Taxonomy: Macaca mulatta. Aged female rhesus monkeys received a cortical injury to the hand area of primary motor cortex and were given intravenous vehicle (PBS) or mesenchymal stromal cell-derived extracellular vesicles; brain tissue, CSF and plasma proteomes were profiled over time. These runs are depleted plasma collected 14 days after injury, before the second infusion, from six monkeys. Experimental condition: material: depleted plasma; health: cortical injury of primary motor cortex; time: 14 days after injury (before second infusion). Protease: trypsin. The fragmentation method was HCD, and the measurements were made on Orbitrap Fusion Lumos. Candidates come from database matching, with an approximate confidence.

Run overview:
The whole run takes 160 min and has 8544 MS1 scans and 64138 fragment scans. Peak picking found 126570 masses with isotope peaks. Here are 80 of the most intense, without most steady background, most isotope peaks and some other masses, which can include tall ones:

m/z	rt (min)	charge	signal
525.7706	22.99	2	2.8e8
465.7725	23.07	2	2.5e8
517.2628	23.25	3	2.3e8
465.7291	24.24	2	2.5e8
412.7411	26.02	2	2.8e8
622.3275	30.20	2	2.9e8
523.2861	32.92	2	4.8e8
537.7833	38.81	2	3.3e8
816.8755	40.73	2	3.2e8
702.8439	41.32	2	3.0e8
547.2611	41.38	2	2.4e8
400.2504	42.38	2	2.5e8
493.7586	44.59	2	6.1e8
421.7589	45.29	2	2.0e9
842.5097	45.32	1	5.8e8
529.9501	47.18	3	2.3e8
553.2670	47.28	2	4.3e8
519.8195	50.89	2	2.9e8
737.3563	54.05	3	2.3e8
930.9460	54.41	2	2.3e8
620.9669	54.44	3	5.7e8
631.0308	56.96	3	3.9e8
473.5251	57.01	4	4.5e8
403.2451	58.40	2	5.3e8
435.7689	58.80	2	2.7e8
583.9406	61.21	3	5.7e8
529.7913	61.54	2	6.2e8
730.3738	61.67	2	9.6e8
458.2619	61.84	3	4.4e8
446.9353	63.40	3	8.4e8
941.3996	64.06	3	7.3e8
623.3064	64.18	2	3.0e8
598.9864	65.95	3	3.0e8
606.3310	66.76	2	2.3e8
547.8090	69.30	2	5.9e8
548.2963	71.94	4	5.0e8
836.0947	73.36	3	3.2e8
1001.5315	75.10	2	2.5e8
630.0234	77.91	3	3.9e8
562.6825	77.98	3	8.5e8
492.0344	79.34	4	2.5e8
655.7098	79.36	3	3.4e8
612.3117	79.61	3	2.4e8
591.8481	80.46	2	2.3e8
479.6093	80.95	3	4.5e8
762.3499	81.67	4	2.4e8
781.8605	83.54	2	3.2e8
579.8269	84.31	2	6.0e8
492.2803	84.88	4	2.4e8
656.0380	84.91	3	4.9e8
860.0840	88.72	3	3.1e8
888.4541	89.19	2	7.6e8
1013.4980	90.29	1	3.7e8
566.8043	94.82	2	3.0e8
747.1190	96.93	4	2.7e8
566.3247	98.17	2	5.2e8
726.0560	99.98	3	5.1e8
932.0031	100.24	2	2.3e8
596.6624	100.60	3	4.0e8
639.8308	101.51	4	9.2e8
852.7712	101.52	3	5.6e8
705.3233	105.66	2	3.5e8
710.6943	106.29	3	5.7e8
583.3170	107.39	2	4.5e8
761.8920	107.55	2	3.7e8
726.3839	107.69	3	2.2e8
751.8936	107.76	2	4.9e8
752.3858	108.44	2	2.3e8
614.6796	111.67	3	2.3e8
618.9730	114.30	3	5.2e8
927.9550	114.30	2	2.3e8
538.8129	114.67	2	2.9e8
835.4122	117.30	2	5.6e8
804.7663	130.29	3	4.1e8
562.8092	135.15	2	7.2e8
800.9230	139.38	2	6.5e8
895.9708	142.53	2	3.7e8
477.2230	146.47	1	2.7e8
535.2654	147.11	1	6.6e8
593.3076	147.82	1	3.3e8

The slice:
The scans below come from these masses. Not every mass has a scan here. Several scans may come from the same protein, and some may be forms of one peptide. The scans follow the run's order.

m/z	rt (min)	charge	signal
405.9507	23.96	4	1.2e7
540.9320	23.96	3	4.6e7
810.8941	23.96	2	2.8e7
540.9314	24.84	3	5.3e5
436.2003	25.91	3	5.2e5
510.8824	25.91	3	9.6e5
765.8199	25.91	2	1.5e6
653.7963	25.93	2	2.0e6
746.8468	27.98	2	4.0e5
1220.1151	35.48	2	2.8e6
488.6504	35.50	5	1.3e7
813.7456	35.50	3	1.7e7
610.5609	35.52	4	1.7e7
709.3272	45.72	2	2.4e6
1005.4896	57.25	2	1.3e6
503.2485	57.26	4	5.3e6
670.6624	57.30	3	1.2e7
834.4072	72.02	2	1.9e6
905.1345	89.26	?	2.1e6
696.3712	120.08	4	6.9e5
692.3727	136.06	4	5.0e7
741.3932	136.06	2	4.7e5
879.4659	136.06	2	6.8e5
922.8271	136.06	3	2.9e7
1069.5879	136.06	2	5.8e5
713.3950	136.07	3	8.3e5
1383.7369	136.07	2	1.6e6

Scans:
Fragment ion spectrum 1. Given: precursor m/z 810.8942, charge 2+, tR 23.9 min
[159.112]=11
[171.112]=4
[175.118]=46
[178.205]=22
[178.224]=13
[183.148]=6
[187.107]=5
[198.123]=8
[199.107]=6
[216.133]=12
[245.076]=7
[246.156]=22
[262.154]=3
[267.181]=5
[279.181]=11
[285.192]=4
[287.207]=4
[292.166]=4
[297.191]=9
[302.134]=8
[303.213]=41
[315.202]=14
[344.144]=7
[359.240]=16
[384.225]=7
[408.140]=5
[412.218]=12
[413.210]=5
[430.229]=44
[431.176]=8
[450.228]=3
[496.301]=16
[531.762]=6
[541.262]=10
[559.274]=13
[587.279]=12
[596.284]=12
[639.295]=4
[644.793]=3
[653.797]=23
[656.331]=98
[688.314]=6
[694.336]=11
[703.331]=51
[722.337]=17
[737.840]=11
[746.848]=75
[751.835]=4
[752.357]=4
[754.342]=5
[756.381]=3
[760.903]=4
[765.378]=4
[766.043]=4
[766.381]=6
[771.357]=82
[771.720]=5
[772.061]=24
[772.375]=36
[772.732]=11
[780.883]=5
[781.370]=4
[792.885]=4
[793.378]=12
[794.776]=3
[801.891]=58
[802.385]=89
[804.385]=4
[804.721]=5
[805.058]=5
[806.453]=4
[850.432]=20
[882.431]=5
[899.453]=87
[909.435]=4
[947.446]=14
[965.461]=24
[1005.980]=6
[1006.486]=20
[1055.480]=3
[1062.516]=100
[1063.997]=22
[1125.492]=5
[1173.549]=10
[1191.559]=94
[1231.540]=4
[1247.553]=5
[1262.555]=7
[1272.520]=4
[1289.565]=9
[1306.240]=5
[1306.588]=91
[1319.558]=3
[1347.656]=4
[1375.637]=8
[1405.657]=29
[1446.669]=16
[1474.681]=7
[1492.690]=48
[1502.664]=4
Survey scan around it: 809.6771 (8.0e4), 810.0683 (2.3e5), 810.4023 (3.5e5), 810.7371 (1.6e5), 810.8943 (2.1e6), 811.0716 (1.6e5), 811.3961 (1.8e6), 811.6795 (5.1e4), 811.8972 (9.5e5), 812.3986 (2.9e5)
Fragment assignments: y1 +R at 175.118, y2 +A at 246.156, y3 +L at 359.240, y4 +H at 496.301, y5 +C[+57.0215] at 656.331, y6 +D at 771.357, y7 +K at 899.453, y7^2 at 450.228, y8 +Y at 1062.516, y8^2 at 531.762, y9 +E at 1191.559, y9^2 at 596.284, y10 +D at 1306.588, y10^2 at 653.797, y11 +V at 1405.657, y11^2 at 703.331, y12 +S at 1492.690, y12^2 at 746.848, b2 +KS at 216.133, b3 +V at 315.202, b4 +D at 430.229, b5 +E at 559.274, b6 +Y at 722.337, b7 +K at 850.432, b8 +D at 965.461, b9 +C[+57.0215] at 1125.492, b10 +H at 1262.555, b11 +L at 1375.637, b11^2 at 688.314, b12 +A at 1446.669, y7-NH3 at 882.431, y9-H2O at 1173.549, y9-H2O^2 at 587.279, y10-NH3 at 1289.565, y10-H2O^2 at 644.793, y12-H2O at 1474.681, y12-H2O^2 at 737.840, b2-H2O at 198.123, b2-NH3 at 199.107, b3-H2O at 297.191, b4-H2O at 412.218, b5-H2O at 541.262, b8-H2O at 947.446, a3 at 287.207, precursor-H2O^2 at 801.891, precursor-NH3^2 at 802.385, internal-SV-CO at 159.112, internal-SV at 187.107, internal-DE at 245.076, internal-YK at 292.166, internal-SVD at 302.134, internal-VDE at 344.144, internal-DEY at 408.140, internal-SVDE at 431.176
Putative IDs: {"KSVDEYKDC[+57.0215]HLAR": "99%"}
From: Serotransferrin (TF, A0A5K1UJL3)

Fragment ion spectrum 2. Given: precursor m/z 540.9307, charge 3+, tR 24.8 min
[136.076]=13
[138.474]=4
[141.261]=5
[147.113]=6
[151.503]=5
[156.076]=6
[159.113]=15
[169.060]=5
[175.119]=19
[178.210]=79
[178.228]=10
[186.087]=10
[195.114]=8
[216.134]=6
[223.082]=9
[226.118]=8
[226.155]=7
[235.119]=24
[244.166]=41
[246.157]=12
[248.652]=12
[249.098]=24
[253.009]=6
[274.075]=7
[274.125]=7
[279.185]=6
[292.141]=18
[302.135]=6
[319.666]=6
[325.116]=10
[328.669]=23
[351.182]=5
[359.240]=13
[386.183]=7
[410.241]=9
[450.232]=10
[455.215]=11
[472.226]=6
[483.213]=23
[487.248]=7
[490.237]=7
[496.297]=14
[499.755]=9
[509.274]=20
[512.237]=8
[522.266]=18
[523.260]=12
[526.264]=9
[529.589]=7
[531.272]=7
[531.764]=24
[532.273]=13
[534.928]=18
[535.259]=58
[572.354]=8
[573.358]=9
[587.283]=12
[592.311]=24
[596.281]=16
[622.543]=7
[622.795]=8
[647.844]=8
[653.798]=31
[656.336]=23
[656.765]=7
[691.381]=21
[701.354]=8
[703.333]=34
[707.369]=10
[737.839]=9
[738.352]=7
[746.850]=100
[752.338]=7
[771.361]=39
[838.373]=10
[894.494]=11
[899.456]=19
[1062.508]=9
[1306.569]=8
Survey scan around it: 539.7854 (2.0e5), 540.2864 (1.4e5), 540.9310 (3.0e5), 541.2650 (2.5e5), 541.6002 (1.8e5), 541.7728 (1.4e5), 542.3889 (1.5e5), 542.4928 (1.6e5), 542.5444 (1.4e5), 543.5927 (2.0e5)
Same neutral mass as scan 1, at another charge. The peaks in common include scan 1's y7^2, y8, y8^2, y9^2, y10, y10^2, y11^2 and y12^2.
Fragment assignments: y1 +R at 175.119, y2 +A at 246.157, y3 +L at 359.240, y4 +H at 496.297, y4^2 at 248.652, y5 +C[+57.0215] at 656.336, y5^2 at 328.669, y6 +D at 771.361, y6^2 at 386.183, y7 +K at 899.456, y7^2 at 450.232, y8 +Y at 1062.508, y8^2 at 531.764, y9^2 +E at 596.281, y10 +D at 1306.569, y10^2 at 653.798, y11^2 +V at 703.333, y12^2 +S at 746.850, b2 +KS at 216.134, y9-H2O^2 at 587.283, y12-H2O^2 at 737.839, precursor-H2O^3 at 534.928, precursor-NH3^3 at 535.259, internal-SVD at 302.135, immonium Y at 136.076
Putative IDs: {"KSVDEYKDC[+57.0215]HLAR": "99%"}
From: Serotransferrin (TF, A0A5K1UJL3)

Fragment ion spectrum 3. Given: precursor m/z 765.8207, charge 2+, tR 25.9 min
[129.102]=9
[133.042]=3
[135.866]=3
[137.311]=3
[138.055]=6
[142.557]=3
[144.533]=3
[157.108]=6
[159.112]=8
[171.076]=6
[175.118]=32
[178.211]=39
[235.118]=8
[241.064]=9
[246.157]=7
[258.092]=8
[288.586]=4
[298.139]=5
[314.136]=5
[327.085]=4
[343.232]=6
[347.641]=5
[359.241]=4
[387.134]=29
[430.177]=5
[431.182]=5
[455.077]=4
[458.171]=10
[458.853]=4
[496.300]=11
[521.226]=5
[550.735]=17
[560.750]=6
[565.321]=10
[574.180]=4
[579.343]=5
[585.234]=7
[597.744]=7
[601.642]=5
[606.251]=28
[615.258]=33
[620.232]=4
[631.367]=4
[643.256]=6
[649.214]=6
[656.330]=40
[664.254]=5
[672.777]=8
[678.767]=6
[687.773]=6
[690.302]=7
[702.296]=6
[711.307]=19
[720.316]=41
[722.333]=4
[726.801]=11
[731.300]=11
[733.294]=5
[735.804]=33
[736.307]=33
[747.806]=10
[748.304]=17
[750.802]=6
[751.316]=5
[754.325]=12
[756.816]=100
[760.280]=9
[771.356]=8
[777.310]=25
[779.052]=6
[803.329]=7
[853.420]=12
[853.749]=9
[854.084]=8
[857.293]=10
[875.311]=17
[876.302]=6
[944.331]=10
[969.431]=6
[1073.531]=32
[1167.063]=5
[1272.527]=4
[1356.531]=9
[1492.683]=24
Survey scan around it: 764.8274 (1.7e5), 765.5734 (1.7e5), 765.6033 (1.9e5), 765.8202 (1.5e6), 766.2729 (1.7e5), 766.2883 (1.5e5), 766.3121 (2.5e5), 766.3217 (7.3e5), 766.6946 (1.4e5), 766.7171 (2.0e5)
Fragment assignments: nothing assigned
Putative IDs: unidentified

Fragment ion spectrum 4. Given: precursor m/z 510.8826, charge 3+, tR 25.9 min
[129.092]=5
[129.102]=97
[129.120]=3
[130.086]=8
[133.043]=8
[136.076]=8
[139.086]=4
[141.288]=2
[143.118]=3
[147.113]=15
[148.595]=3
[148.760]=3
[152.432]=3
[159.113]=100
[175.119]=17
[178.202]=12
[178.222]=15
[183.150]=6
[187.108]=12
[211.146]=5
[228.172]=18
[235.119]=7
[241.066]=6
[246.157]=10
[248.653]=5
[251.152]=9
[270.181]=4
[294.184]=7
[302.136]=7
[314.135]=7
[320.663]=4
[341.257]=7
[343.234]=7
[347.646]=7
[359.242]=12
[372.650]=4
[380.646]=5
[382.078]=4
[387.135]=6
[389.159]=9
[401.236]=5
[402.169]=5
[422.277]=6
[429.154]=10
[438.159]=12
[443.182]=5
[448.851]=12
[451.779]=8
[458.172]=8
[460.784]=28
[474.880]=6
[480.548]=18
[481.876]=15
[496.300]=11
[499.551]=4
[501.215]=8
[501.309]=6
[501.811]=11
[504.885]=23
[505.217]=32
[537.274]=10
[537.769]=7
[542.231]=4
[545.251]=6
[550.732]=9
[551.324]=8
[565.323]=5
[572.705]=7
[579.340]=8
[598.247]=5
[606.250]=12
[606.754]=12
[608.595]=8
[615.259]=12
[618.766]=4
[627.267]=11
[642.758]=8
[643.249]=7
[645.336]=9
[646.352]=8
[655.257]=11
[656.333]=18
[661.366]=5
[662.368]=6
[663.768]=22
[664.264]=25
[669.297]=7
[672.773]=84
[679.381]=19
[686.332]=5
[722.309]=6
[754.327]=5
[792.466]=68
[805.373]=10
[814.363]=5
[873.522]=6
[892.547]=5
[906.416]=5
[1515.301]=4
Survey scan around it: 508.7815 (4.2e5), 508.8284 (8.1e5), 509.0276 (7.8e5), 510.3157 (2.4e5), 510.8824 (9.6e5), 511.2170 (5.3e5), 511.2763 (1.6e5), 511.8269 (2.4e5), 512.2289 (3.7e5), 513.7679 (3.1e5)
Relative to scan 2, the neutral mass is about 90.14 Da lighter. Shared peaks include scan 2's y1, y2, y3, y4, y4^2 and y5.
Fragment assignments: y1 +R at 175.119, y2 +A at 246.157, y3 +L at 359.242, y4 +H at 496.300, y4^2 at 248.653, y5 +C[+57.0215] at 656.333, y8^2 +YKD[+37.9469] at 550.732, y9^2 +E at 615.259, y10^2 +D at 672.773, y10^3 at 448.851, y11^2 +V at 722.309, y11^3 at 481.876, b2 +SV at 187.108, b3 +D at 302.136, b7^2 at 438.159, b10^2 +C[+57.0215]HL at 643.249, y8-NH3^2 at 542.231, y9-H2O^2 at 606.250, y9-NH3^2 at 606.754, y10-H2O^2 at 663.768, y10-NH3^2 at 664.264, b7-H2O^2 at 429.154, a2 at 159.113, precursor-H2O^3 at 504.885, immonium C(cam) at 133.043, immonium Y at 136.076, precursor-H2O^3 M+1 at 505.217
Putative IDs: {"SVDEYKDC[+57.0215]HLAR + a calcium ion in place of two protons (+37.947 Da) (site open)": "90%"}
From: Serotransferrin (TF, A0A5K1UJL3)

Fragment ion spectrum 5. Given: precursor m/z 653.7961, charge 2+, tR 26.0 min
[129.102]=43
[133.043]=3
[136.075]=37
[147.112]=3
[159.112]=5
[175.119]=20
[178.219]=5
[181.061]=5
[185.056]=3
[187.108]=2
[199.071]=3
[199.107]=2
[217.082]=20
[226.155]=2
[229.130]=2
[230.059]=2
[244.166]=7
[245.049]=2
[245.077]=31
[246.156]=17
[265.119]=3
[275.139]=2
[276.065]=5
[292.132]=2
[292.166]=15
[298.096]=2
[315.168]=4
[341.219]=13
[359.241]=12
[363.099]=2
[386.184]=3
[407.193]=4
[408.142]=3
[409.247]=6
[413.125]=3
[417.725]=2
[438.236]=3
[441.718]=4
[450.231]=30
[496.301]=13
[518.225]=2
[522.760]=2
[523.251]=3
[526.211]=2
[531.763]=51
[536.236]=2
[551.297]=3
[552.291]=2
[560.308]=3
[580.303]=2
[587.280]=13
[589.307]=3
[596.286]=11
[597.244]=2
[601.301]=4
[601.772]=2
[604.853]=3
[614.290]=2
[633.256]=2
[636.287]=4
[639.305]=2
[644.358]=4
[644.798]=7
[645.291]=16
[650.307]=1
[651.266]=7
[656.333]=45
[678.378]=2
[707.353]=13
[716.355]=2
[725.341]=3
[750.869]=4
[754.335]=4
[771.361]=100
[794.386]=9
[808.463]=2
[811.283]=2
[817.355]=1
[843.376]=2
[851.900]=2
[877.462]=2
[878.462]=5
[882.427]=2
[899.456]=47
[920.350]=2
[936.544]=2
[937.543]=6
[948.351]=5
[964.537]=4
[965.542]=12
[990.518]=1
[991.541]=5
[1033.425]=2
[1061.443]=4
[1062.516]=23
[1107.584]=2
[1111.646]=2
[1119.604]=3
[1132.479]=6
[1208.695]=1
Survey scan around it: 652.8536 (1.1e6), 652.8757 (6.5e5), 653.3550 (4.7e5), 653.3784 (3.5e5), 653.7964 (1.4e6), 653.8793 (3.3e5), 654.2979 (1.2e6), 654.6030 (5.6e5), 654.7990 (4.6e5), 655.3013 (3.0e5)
Against scan 2, this peptide measures about 314.19 Da lighter. Recurring here: scan 2's y5, y6, y6^2, y7, y7^2, y8, y8^2 and y9^2.
Fragment assignments: y1 +R at 175.119, y2 +A at 246.156, y3 +L at 359.241, y4 +H at 496.301, y5 +C[+57.0215] at 656.333, y6 +D at 771.361, y6^2 at 386.184, y7 +K at 899.456, y7^2 at 450.231, y8 +Y at 1062.516, y8^2 at 531.763, y9^2 +E at 596.286, b2 +DE at 245.077, b3 +Y at 408.142, b4 +K at 536.236, b5 +D at 651.266, b7 +C[+57.0215]H at 948.351, b8 +L at 1061.443, b9 +A at 1132.479, y2-NH3 at 229.130, y5-NH3 at 639.305, y6-NH3 at 754.335, y7-NH3 at 882.427, y7-NH3^2 at 441.718, y8-H2O^2 at 522.760, y8-NH3^2 at 523.251, y9-H2O^2 at 587.280, b4-H2O at 518.225, b5-H2O at 633.256, a2 at 217.082, precursor-H2O^2 at 644.798, precursor-NH3^2 at 645.291, internal-DC[+57.0215] at 276.065, internal-YK at 292.166, internal-C[+57.0215]H at 298.096, internal-YKD at 407.193, internal-DC[+57.0215]H at 413.125, internal-DC[+57.0215]HL at 526.211, immonium C(cam) at 133.043, immonium Y at 136.075
Putative IDs: {"DEYKDC[+57.0215]HLAR": "99%"}
From: Serotransferrin (TF, A0A5K1UJL3)

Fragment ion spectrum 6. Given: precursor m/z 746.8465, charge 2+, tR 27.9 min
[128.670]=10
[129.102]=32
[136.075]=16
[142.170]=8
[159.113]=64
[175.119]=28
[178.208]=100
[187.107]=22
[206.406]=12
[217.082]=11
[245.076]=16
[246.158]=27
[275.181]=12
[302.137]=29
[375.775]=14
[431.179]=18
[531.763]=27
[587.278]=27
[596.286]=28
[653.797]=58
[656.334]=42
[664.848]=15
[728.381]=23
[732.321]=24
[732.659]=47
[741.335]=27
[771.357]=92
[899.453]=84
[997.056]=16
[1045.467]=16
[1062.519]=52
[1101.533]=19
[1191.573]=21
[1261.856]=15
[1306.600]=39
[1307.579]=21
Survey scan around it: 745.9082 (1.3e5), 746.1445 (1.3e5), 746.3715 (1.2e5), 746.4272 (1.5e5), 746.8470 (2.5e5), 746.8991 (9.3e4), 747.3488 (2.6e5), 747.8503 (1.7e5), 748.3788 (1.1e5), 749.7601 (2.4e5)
Against scan 4, the neutral mass is about 37.95 Da lighter. Recurring here: scan 4's b2, b3, y1, y2 and y5. Shifted by that mass, divided by the ion's charge: that scan's y8^2 to 531.763, y9^2 to 596.286, y10^2 to 653.797.
Fragment assignments: y1 +R at 175.119, y2 +A at 246.158, y5 +C[+57.0215]HL at 656.334, y6 +D at 771.357, y7 +K at 899.453, y8 +Y at 1062.519, y8^2 at 531.763, y9 +E at 1191.573, y9^2 at 596.286, y10 +D at 1306.600, y10^2 at 653.797, b2 +SV at 187.107, b3 +D at 302.137, b4 +E at 431.179, y9-H2O^2 at 587.278, a2 at 159.113, internal-DE-CO at 217.082, internal-DE at 245.076, immonium Y at 136.075
Putative IDs: {"SVDEYKDC[+57.0215]HLAR": "99%"}
From: Serotransferrin (TF, A0A5K1UJL3)

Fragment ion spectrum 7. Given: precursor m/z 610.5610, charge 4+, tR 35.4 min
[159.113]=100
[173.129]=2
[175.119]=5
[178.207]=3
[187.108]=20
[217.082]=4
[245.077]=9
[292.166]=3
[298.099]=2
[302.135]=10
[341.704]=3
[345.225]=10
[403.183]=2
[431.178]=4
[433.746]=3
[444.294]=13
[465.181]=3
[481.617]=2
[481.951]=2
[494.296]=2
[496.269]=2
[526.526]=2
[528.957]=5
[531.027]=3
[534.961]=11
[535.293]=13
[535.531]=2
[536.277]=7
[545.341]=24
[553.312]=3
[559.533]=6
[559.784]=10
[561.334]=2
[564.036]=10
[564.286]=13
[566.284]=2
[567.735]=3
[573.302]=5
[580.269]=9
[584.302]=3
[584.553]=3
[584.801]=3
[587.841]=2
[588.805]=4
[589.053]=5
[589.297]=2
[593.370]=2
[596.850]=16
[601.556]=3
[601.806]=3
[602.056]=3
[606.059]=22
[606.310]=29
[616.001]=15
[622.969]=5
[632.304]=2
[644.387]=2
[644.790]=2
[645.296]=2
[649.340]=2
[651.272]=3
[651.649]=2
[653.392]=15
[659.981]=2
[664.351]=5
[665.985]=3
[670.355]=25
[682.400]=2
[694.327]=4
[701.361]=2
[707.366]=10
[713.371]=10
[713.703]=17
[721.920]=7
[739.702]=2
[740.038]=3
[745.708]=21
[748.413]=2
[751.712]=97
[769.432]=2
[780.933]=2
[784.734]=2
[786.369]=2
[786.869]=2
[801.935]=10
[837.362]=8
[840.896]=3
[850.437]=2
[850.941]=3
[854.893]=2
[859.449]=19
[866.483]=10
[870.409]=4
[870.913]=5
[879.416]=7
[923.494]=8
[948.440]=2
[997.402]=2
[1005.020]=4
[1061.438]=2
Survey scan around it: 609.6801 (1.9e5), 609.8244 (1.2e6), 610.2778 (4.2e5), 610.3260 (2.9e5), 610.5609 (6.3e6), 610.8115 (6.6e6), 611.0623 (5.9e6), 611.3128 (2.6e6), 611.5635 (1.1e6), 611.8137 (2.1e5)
Relative to scan 6, the neutral mass is about 946.54 Da heavier. Shared peaks include scan 6's b2, b3, b4 and y1. Shifted by that mass, divided by the ion's charge: that scan's y8^2 to 1005.020 (y17^2 here).
Fragment assignments: y1 +R at 175.119, y3 +VA at 345.225, y4 +V at 444.294, y5 +T at 545.341, y6 +H at 682.400, y6^2 at 341.704, y7 +S at 769.432, y8 +P at 866.483, y8^2 at 433.746, y10^2 +RV at 561.334, y11^2 +A at 596.850, y12^2 +L at 653.392, y13^2 +H at 721.920, y13^3 at 481.617, y14^2 +C[+57.0215] at 801.935, y14^3 at 534.961, y15^2 +D at 859.449, y15^3 at 573.302, y16^2 +K at 923.494, y16^3 at 616.001, y17^2 +Y at 1005.020, y17^3 at 670.355, y18^3 +E at 713.371, y19^3 +D at 751.712, y19^4 at 564.036, y20^3 +V at 784.734, y20^4 at 588.805, b2 +SV at 187.108, b3 +D at 302.135, b4 +E at 431.178, b7 +YKD at 837.362, b8 +C[+57.0215] at 997.402, b9^2 +H at 567.735, b15^2 at 879.416, b16^3 +H at 632.304, b17^3 +T at 665.985, y11-H2O^2 at 587.841, y12-H2O^2 at 644.387, y15-H2O^2 at 850.437, y15-NH3^2 at 850.941, b11-NH3^2 at 651.272, b15-H2O^2 at 870.409, b15-NH3^2 at 870.913, a2 at 159.113, a4 at 403.183, precursor-H2O^4 at 606.059, precursor-NH3^4 at 606.310, internal-DE-CO at 217.082, internal-DE at 245.077, internal-YK at 292.166, internal-C[+57.0215]H at 298.099, y13^3 M+1 at 481.951, y14^3 M+1 at 535.293, y19^4 M+1 at 564.286, y20^4 M+1 at 589.053, y18^3 M+1 at 713.703
Putative IDs: {"SVDEYKDC[+57.0215]HLARVPSHTVVAR": "99%"}
From: Serotransferrin (TF, A0A5K1UJL3)

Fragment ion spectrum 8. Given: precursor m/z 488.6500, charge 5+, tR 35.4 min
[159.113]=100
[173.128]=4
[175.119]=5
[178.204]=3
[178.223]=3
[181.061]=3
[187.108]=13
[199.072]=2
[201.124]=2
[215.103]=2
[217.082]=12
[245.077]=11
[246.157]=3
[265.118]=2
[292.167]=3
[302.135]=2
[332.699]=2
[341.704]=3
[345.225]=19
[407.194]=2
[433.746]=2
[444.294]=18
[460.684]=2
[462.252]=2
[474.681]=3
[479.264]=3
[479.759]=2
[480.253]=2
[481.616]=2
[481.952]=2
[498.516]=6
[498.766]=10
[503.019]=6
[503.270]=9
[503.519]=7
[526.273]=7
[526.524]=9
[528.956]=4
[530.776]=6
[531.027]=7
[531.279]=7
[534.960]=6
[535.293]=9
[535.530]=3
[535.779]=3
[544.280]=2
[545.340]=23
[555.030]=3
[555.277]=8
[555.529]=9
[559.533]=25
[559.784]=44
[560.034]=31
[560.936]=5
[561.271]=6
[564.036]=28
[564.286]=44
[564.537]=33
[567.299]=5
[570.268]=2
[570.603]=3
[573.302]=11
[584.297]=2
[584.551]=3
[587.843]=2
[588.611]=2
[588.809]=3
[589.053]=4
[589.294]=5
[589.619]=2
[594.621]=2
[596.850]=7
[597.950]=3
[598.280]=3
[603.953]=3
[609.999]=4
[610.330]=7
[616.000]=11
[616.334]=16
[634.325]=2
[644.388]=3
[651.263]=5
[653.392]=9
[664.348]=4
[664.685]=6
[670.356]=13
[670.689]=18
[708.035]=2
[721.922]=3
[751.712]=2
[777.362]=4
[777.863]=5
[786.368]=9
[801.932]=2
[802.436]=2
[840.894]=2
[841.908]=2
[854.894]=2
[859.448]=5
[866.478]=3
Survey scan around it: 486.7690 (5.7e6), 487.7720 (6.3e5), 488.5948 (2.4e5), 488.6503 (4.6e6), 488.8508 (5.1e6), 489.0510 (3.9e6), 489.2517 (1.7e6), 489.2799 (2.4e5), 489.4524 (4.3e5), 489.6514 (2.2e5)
Same neutral mass as scan 7, at another charge and at about the same time. Recurring here: scan 7's y13^3, y14^2, y14^3, y15^2, y15^3, y16^3, y17^3 and y19^3.
Fragment assignments: y1 +R at 175.119, y2 +A at 246.157, y3 +V at 345.225, y4 +V at 444.294, y5 +T at 545.340, y6^2 +H at 341.704, y8 +PS at 866.478, y8^2 at 433.746, y11^2 +ARV at 596.850, y12^2 +L at 653.392, y13^2 +H at 721.922, y13^3 at 481.616, y14^2 +C[+57.0215] at 801.932, y14^3 at 534.960, y15^2 +D at 859.448, y15^3 at 573.302, y16^3 +K at 616.000, y17^3 +Y at 670.356, y19^3 +DE at 751.712, b2 +SV at 187.108, b3 +D at 302.135, y6-H2O^2 at 332.699, y11-H2O^2 at 587.843, y12-H2O^2 at 644.388, a2 at 159.113, internal-YKD at 407.194, y13^3 M+1 at 481.952, y14^3 M+1 at 535.293, y16^3 M+1 at 616.334, y17^3 M+1 at 670.689, y14^2 M+1 at 802.436
Putative IDs: {"SVDEYKDC[+57.0215]HLARVPSHTVVAR": "99%"}
From: Serotransferrin (TF, A0A5K1UJL3)

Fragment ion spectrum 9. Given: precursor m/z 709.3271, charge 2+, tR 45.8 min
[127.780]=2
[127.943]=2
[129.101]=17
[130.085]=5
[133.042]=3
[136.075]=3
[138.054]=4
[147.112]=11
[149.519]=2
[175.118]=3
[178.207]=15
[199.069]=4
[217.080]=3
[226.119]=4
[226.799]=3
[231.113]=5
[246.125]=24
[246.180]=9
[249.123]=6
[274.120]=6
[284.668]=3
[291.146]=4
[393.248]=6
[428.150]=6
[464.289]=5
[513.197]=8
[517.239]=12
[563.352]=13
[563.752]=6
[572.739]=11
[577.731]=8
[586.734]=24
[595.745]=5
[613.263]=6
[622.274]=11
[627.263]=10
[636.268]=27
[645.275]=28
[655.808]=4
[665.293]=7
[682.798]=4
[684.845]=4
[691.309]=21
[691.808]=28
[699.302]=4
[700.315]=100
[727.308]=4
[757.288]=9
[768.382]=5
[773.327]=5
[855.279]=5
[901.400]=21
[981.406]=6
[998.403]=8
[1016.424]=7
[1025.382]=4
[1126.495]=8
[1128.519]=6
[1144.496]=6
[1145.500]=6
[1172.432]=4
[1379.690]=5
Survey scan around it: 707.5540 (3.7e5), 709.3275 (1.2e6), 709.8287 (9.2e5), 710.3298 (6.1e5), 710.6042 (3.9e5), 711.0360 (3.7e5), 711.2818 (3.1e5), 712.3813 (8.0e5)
Fragment assignments: y1 +K at 147.112, y2 +V at 246.180, y3 +F at 393.248, y4 +A at 464.289, y5 +V at 563.352, y9 at 901.400, y10 +D at 1016.424, b2 +C[+57.0215]L at 274.120, b4 +KD at 517.239, b8 at 855.279, b8^2 at 428.150, b10 +VA at 1025.382, b10^2 at 513.197, b11^2 +F at 586.734, b12^2 +V at 636.268, y1-H2O at 129.101, y1-NH3 at 130.085, y6-NH3 at 699.302, y10-H2O at 998.403, y11-H2O at 1126.495, y11-H2O^2 at 563.752, b11-H2O^2 at 577.731, b12-H2O^2 at 627.263, a1 at 133.042, a2 at 246.125, precursor-H2O^2 at 700.315
Putative IDs: {"C[+57.0215]LKDGAGDVAFVK with a calcium ion in place of two protons (+37.947 Da) (unlocalised)": "90%"}
From: Serotransferrin (TF, A0A5K1UJL3)

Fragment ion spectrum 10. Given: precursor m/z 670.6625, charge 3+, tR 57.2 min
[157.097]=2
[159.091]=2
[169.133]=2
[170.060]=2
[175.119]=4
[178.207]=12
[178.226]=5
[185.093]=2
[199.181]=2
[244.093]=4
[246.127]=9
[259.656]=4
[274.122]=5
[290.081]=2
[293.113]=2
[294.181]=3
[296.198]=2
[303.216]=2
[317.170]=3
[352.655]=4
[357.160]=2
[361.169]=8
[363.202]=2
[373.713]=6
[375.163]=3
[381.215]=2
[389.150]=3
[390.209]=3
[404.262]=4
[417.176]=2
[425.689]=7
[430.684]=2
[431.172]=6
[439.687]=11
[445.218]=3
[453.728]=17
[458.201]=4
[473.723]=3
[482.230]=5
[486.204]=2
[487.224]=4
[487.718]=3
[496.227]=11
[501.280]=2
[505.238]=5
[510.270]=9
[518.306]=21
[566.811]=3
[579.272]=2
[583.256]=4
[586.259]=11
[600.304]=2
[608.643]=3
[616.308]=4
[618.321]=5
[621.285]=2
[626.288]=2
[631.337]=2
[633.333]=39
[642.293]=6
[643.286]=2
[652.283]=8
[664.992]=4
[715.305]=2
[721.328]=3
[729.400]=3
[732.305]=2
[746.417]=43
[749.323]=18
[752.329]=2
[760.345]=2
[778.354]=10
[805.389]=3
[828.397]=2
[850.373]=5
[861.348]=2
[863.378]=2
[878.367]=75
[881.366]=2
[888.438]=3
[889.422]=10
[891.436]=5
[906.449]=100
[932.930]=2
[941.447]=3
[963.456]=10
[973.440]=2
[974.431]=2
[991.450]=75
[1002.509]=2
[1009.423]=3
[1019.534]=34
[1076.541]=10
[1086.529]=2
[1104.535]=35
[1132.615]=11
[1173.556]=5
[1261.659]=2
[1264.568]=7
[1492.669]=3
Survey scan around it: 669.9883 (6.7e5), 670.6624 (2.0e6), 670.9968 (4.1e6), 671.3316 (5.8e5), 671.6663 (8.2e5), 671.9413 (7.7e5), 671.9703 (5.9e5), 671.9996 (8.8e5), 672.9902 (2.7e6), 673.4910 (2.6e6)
Fragment assignments: y2 +RK at 303.216, y3 +T at 404.262, y4 +N at 518.306, y4^2 at 259.656, y5 +D at 633.333, y5^2 at 317.170, y6 +L at 746.417, y6^2 at 373.713, y7 +C[+57.0215] at 906.449, y7^2 at 453.728, y8 +L at 1019.534, y8^2 at 510.270, y9 +L at 1132.615, y9^2 at 566.811, y10 +E at 1261.659, y10^2 at 631.337, y14^3 at 608.643, b4 at 458.201, b5 +Q at 586.259, b6 +Y at 749.323, b6^2 at 375.163, b7 +E at 878.367, b7^2 at 439.687, b8 +L at 991.450, b8^2 at 496.227, b9 +L at 1104.535, b10 +C[+57.0215] at 1264.568, b12 +LD at 1492.669, y4-NH3 at 501.280, y5-NH3 at 616.308, y7-H2O at 888.438, y7-NH3 at 889.422, y7-NH3^2 at 445.218, y8-NH3 at 1002.509, b7-H2O^2 at 430.684, b7-NH3^2 at 431.172, b8-H2O at 973.440, b8-NH3 at 974.431, b8-H2O^2 at 487.224, b8-NH3^2 at 487.718, b9-H2O at 1086.529, a6 at 721.328, a7 at 850.373, a8 at 963.456, a9 at 1076.541, precursor-NH3^3 at 664.992, internal-DQ at 244.093, internal-LC[+57.0215]-CO at 246.127, internal-LC[+57.0215] at 274.122, internal-YE at 293.113, internal-C[+57.0215]LD at 389.150
Putative IDs: {"ADRDQYELLC[+57.0215]LDNTRK": "99%"}
From: Serotransferrin (TF, A0A5K1UJL3)

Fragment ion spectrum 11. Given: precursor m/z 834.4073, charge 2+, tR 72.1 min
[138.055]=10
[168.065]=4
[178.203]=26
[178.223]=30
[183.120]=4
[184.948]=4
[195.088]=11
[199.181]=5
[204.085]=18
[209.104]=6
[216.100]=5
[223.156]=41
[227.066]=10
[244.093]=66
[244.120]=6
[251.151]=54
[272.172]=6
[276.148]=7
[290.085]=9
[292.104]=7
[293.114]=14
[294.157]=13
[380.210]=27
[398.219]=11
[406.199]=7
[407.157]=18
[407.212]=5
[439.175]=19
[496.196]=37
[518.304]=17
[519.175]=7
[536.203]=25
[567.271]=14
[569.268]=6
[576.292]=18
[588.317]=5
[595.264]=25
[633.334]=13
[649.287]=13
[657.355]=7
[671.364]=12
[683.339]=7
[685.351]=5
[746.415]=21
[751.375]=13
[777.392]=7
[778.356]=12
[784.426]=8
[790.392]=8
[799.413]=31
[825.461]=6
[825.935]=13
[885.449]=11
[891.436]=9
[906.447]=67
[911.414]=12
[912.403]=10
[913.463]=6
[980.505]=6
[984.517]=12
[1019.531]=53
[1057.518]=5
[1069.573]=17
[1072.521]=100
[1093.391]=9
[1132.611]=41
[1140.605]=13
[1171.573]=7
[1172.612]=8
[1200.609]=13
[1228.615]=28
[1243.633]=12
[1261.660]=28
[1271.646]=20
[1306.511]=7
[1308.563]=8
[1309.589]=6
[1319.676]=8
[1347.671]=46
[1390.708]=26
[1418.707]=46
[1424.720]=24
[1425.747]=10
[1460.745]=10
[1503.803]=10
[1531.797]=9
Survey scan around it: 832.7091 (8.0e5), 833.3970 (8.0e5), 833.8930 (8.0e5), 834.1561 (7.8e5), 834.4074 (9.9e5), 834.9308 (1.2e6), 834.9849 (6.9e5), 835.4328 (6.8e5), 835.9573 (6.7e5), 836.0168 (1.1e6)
Compared with scan 10, this peptide measures about 342.17 Da lighter. Recurring here: scan 10's y4, y5, y6, y7, y8, y9 and y10. Moved by the same mass: that scan's b5 to 244.093 (b2 here), b6 to 407.157 (b3 here), b7 to 536.203 (b4 here), b8 to 649.287 (b5 here).
Fragment assignments: y4 at 518.304, y5 +D at 633.334, y6 +L at 746.415, y7 +C[+57.0215] at 906.447, y8 +L at 1019.531, y9 +L at 1132.611, y10 +E at 1261.660, y11 +Y at 1424.720, b2 +DQ at 244.093, b3 +Y at 407.157, b4 +E at 536.203, b5 +L at 649.287, b2-NH3 at 227.066, b4-NH3 at 519.175, a2 at 216.100, internal-YEL at 406.199
Putative IDs: {"DQYELLC[+57.0215]LDNTRK": "99%"}
From: Serotransferrin (TF, A0A5K1UJL3)

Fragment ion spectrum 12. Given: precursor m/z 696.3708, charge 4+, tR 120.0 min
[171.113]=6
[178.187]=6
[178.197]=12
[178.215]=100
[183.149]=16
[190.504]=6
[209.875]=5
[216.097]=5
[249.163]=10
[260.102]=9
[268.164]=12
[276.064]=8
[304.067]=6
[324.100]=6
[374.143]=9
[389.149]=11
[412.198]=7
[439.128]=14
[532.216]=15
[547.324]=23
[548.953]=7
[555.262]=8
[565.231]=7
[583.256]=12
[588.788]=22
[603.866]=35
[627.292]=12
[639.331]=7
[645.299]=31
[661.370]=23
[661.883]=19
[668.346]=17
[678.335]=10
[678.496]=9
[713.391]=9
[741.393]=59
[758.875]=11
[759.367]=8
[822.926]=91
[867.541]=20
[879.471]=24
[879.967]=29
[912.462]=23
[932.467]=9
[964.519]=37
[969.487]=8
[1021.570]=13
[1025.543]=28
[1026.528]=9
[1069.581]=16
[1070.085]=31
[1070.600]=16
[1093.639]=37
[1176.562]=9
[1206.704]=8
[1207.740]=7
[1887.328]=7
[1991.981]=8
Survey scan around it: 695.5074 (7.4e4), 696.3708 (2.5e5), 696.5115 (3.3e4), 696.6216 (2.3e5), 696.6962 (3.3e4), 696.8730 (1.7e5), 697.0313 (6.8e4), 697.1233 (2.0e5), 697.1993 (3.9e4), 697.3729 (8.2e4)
Fragment assignments: y7 at 867.541, y9 +PE at 1093.639, y9^2 at 547.324, y10 +L at 1206.704, y10^2 at 603.866, y11^2 +D at 661.370, y12^2 +C[+57.0215] at 741.393, y13^2 +Y at 822.926, y13^3 at 548.953, y14^2 +L at 879.471, y16^2 +GL at 964.519, y18^2 +PI at 1069.581, y18^3 at 713.391, b3 +SAG at 216.097, b5 +W[+15.9949]N at 532.216, b6 +I at 645.299, b9 +PIG at 912.462, b10 +L at 1025.543, b6-H2O at 627.292, internal-IG at 171.113, internal-GW[+15.9949] at 260.102, internal-PIG at 268.164, internal-C[+57.0215]D at 276.064, internal-YC[+57.0215] at 324.100, internal-C[+57.0215]DL at 389.149, internal-YC[+57.0215]D at 439.128, y14^2 M+1 at 879.967, y18^2 M+1 at 1070.085
Putative IDs: {"SAGW[+15.9949]NIPIGLLYC[+57.0215]DLPEPRKPLEK": "70%", "none of these": "30%"}
From: Serotransferrin (TF, A0A5K1UJL3), if the peptide is right

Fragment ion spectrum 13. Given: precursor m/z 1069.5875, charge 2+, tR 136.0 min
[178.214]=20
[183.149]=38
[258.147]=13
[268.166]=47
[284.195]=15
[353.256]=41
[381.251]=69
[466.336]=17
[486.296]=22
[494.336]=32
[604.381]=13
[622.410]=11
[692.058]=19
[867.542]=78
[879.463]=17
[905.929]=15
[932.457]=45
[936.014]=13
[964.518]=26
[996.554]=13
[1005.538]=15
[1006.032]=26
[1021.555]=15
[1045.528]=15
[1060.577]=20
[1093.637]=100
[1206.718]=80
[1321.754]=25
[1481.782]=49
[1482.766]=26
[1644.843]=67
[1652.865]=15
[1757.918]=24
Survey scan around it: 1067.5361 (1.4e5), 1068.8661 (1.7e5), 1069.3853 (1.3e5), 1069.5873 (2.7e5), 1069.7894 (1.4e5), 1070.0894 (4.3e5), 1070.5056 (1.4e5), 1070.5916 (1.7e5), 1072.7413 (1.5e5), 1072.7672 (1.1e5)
Fragment assignments: y4 at 486.296, y7 +PRK at 867.542, y9 +PE at 1093.637, y10 +L at 1206.718, y11 +D at 1321.754, y12 +C[+57.0215] at 1481.782, y13 +Y at 1644.843, y14 +L at 1757.918, y14^2 at 879.463, y15^2 +L at 936.014, y16^2 +G at 964.518, b3 +PIG at 268.166, b4 +L at 381.251, b5 +L at 494.336, b8 +YC[+57.0215]D at 932.457, b9 +L at 1045.528, b14 at 1652.865, b17^2 +PLE at 996.554, y2-H2O at 258.147, a2 at 183.149, a4 at 353.256, a5 at 466.336, precursor-H2O^2 at 1060.577, internal-IGL at 284.195
Putative IDs: {"PIGLLYC[+57.0215]DLPEPRKPLEK": "99%"}
From: Serotransferrin (TF, A0A5K1UJL3)

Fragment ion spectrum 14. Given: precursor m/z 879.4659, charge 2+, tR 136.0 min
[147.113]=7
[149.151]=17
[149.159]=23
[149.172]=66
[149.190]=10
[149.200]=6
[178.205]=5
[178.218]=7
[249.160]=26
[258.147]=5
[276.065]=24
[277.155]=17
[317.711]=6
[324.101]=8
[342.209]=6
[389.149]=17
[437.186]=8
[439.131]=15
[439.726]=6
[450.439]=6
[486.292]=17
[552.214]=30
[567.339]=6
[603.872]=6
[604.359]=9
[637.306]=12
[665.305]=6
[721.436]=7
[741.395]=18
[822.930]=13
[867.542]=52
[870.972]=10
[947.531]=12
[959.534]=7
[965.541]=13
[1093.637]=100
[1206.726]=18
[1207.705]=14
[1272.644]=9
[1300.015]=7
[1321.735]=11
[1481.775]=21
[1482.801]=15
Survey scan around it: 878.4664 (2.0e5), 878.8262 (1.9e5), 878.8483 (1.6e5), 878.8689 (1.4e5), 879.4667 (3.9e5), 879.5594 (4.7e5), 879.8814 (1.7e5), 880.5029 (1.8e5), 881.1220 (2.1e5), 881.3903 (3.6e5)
Compared with scan 13, the neutral mass is about 380.24 Da lighter. The two peak together, so the shorter may have broken off the longer in the ion source. Recurring here: scan 13's y4, y7, y9, y10, y11 and y12. Moved by the same mass: that scan's b8 to 552.214 (b4 here), b14 to 1272.644 (b10 here).
Fragment assignments: y1 +K at 147.113, y4 +PLE at 486.292, y7 +PRK at 867.542, y9 +PE at 1093.637, y10 +L at 1206.726, y10^2 at 603.872, y11 +D at 1321.735, y12 +C[+57.0215] at 1481.775, y12^2 at 741.395, y13^2 +Y at 822.930, b2 +LY at 277.155, b3 +C[+57.0215] at 437.186, b4 +D at 552.214, b5 +L at 665.305, b10 at 1272.644, b12 +PL at 1482.801, y2-H2O at 258.147, a2 at 249.160, a5 at 637.306, internal-C[+57.0215]D at 276.065, internal-YC[+57.0215] at 324.101, internal-C[+57.0215]DL at 389.149, internal-YC[+57.0215]D at 439.131, internal-PRKPLE at 721.436
Putative IDs: {"LYC[+57.0215]DLPEPRKPLEK": "99%"}
From: Serotransferrin (TF, A0A5K1UJL3)

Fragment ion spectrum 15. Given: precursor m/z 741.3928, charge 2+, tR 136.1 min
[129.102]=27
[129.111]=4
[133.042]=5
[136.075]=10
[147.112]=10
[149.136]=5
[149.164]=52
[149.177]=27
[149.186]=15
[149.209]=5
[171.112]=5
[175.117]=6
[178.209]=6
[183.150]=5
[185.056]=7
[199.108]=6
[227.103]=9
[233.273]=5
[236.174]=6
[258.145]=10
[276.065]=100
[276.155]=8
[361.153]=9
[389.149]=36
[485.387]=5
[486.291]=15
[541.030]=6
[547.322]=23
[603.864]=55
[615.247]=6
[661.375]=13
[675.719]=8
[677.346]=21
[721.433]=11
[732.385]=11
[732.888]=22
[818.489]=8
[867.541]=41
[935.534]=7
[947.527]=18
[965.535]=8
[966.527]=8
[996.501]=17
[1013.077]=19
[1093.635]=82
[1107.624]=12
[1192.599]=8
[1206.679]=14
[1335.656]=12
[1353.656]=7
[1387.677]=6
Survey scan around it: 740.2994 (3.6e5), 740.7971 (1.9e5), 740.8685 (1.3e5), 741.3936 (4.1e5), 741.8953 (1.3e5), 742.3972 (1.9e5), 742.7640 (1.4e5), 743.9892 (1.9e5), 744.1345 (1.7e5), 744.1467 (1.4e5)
Relative to scan 14, this peptide measures about 276.15 Da lighter. The two peak together, so the shorter may have broken off the longer in the ion source. Recurring here: scan 14's y1, y4, y7, y9 and y10^2. Shifted by that mass: scan 14's b4 to 276.065 (b2 here), b5 to 389.149 (b3 here), b10 to 996.501 (b8 here).
Fragment assignments: y1 +K at 147.112, y2 +E at 276.155, y4 +PL at 486.291, y7 +PRK at 867.541, y9 +PE at 1093.635, y9^2 at 547.322, y10^2 +L at 603.864, y11^2 +D at 661.375, b2 +C[+57.0215]D at 276.065, b3 +L at 389.149, b5 +PE at 615.247, b8 +PRK at 996.501, y1-H2O at 129.102, y2-H2O at 258.145, a1 at 133.042, a3 at 361.153, precursor-H2O^2 at 732.385, internal-PE-CO at 199.108, internal-PE at 227.103, internal-PRKPLE at 721.433
Putative IDs: {"C[+57.0215]DLPEPRKPLEK": "99%"}
From: Serotransferrin (TF, A0A5K1UJL3)

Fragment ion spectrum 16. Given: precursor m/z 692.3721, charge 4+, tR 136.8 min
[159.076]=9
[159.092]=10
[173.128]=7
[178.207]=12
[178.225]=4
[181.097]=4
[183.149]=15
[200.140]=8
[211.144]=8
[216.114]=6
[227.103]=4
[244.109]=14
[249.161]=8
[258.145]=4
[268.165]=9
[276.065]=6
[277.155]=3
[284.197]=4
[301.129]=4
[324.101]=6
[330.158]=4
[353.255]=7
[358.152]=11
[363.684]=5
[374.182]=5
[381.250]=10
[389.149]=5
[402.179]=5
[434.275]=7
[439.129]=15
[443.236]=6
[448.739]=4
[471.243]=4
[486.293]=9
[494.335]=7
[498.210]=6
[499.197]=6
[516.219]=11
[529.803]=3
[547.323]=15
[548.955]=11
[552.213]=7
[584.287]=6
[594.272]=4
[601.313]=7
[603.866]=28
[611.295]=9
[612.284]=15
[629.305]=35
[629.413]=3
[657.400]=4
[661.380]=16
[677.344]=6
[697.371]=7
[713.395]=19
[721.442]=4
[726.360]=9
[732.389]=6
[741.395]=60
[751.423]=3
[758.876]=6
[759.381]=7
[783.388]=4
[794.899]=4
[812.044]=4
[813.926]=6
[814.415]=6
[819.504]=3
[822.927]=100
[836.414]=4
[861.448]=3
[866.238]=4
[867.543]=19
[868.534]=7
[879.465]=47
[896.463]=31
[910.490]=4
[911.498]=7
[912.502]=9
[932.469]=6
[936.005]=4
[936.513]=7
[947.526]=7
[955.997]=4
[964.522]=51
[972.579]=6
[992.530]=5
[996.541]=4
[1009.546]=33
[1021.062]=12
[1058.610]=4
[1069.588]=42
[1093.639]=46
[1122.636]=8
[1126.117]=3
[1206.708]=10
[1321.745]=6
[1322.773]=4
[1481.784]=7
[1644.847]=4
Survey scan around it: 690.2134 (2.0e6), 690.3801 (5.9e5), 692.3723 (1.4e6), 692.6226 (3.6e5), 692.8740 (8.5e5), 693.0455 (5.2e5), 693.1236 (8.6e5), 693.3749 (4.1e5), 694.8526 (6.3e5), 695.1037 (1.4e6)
Against scan 13, this peptide measures about 628.30 Da heavier. The two peak together, so the shorter may have broken off the longer in the ion source. Recurring here: scan 13's y7, y9, y11, y12, y13, y14^2, y15^2 and y16^2. Shifted by that mass: scan 13's b3 to 896.463 (b9 here), b4 to 1009.546 (b10 here), b5 to 1122.636 (b11 here).
Fragment assignments: y4 at 486.293, y7 +PRK at 867.543, y7^2 at 434.275, y9 +PE at 1093.639, y9^2 at 547.323, y10^2 +L at 603.866, y11 +D at 1321.745, y11^2 at 661.380, y12 +C[+57.0215] at 1481.784, y12^2 at 741.395, y13 +Y at 1644.847, y13^2 at 822.927, y13^3 at 548.955, y14^2 +L at 879.465, y15^2 +L at 936.005, y16^2 +G at 964.522, y17^2 +I at 1021.062, y18^2 +P at 1069.588, y18^3 at 713.395, b2 +SA at 159.076, b4 +GW at 402.179, b5 +N at 516.219, b6 +I at 629.305, b7 +P at 726.360, b9 +IG at 896.463, b10 +L at 1009.546, b11 +L at 1122.636, y2-H2O at 258.145, y12-H2O^2 at 732.389, y13-H2O^2 at 813.926, y13-NH3^2 at 814.415, b5-H2O at 498.210, b5-NH3 at 499.197, b6-H2O at 611.295, b6-NH3 at 612.284, b10-NH3 at 992.530, a4 at 374.182, a6 at 601.313, internal-IP-CO at 183.149, internal-IP at 211.144, internal-GW-CO at 216.114, internal-PE at 227.103, internal-GW at 244.109, internal-LY-CO at 249.161, internal-PIG at 268.165, internal-C[+57.0215]D at 276.065, internal-LY at 277.155, internal-IGL at 284.197, internal-WN at 301.129, internal-YC[+57.0215] at 324.101, internal-GWN at 358.152, internal-IPIG at 381.250, internal-C[+57.0215]DL at 389.149, internal-YC[+57.0215]D at 439.129, internal-PIGLL at 494.335, internal-LYC[+57.0215]D at 552.213, internal-PIGLLY at 657.400, internal-PRKPLE at 721.442, immonium W at 159.092, y15^2 M+1 at 936.513
Putative IDs: {"SAGWNIPIGLLYC[+57.0215]DLPEPRKPLEK": "99%"}
From: Serotransferrin (TF, A0A5K1UJL3)

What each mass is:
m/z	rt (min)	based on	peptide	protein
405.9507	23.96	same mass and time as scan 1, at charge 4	KSVDEYKDC[+57.0215]HLAR	Serotransferrin (A0A5K1UJL3)
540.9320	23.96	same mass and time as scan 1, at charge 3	KSVDEYKDC[+57.0215]HLAR	Serotransferrin (A0A5K1UJL3)
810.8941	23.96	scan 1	KSVDEYKDC[+57.0215]HLAR	Serotransferrin (A0A5K1UJL3)
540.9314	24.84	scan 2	KSVDEYKDC[+57.0215]HLAR	Serotransferrin (A0A5K1UJL3)
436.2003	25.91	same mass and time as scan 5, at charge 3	DEYKDC[+57.0215]HLAR	Serotransferrin (A0A5K1UJL3)
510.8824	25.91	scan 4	SVDEYKDC[+57.0215]HLAR with a calcium ion in place of two protons (+37.947 Da) (unlocalised)	Serotransferrin (A0A5K1UJL3)
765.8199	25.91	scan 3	unassigned	-
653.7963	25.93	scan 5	DEYKDC[+57.0215]HLAR	Serotransferrin (A0A5K1UJL3)
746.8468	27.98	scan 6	SVDEYKDC[+57.0215]HLAR	Serotransferrin (A0A5K1UJL3)
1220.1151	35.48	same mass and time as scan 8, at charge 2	SVDEYKDC[+57.0215]HLARVPSHTVVAR	Serotransferrin (A0A5K1UJL3)
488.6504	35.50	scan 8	SVDEYKDC[+57.0215]HLARVPSHTVVAR	Serotransferrin (A0A5K1UJL3)
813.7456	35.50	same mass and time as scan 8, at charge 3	SVDEYKDC[+57.0215]HLARVPSHTVVAR	Serotransferrin (A0A5K1UJL3)
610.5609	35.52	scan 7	SVDEYKDC[+57.0215]HLARVPSHTVVAR	Serotransferrin (A0A5K1UJL3)
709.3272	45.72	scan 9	C[+57.0215]LKDGAGDVAFVK with a calcium ion in place of two protons (+37.947 Da); the site is not settled	Serotransferrin (A0A5K1UJL3)
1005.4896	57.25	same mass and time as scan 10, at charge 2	ADRDQYELLC[+57.0215]LDNTRK	Serotransferrin (A0A5K1UJL3)
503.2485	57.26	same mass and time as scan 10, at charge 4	ADRDQYELLC[+57.0215]LDNTRK	Serotransferrin (A0A5K1UJL3)
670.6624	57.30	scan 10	ADRDQYELLC[+57.0215]LDNTRK	Serotransferrin (A0A5K1UJL3)
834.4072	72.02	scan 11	DQYELLC[+57.0215]LDNTRK	Serotransferrin (A0A5K1UJL3)
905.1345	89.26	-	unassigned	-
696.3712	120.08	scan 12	SAGW[+15.9949]NIPIGLLYC[+57.0215]DLPEPRKPLEK (uncertain)	Serotransferrin (A0A5K1UJL3), if the peptide is right
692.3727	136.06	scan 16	SAGWNIPIGLLYC[+57.0215]DLPEPRKPLEK	Serotransferrin (A0A5K1UJL3)
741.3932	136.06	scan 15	C[+57.0215]DLPEPRKPLEK	Serotransferrin (A0A5K1UJL3)
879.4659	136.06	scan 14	LYC[+57.0215]DLPEPRKPLEK	Serotransferrin (A0A5K1UJL3)
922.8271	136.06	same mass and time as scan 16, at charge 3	SAGWNIPIGLLYC[+57.0215]DLPEPRKPLEK	Serotransferrin (A0A5K1UJL3)
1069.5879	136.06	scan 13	PIGLLYC[+57.0215]DLPEPRKPLEK	Serotransferrin (A0A5K1UJL3)
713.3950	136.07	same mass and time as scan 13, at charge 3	PIGLLYC[+57.0215]DLPEPRKPLEK	Serotransferrin (A0A5K1UJL3)
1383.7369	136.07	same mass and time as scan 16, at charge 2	SAGWNIPIGLLYC[+57.0215]DLPEPRKPLEK	Serotransferrin (A0A5K1UJL3)

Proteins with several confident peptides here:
- Scans 1, 2, 4, 5, 6, 7, 8, 9, 10, 11, 13, 14, 15 and 16: 11 peptides of Serotransferrin (TF, A0A5K1UJL3). These scans cover residues 144-167, 213-225 and 237-273 of its 698 residues. Scan 12 may belong here too.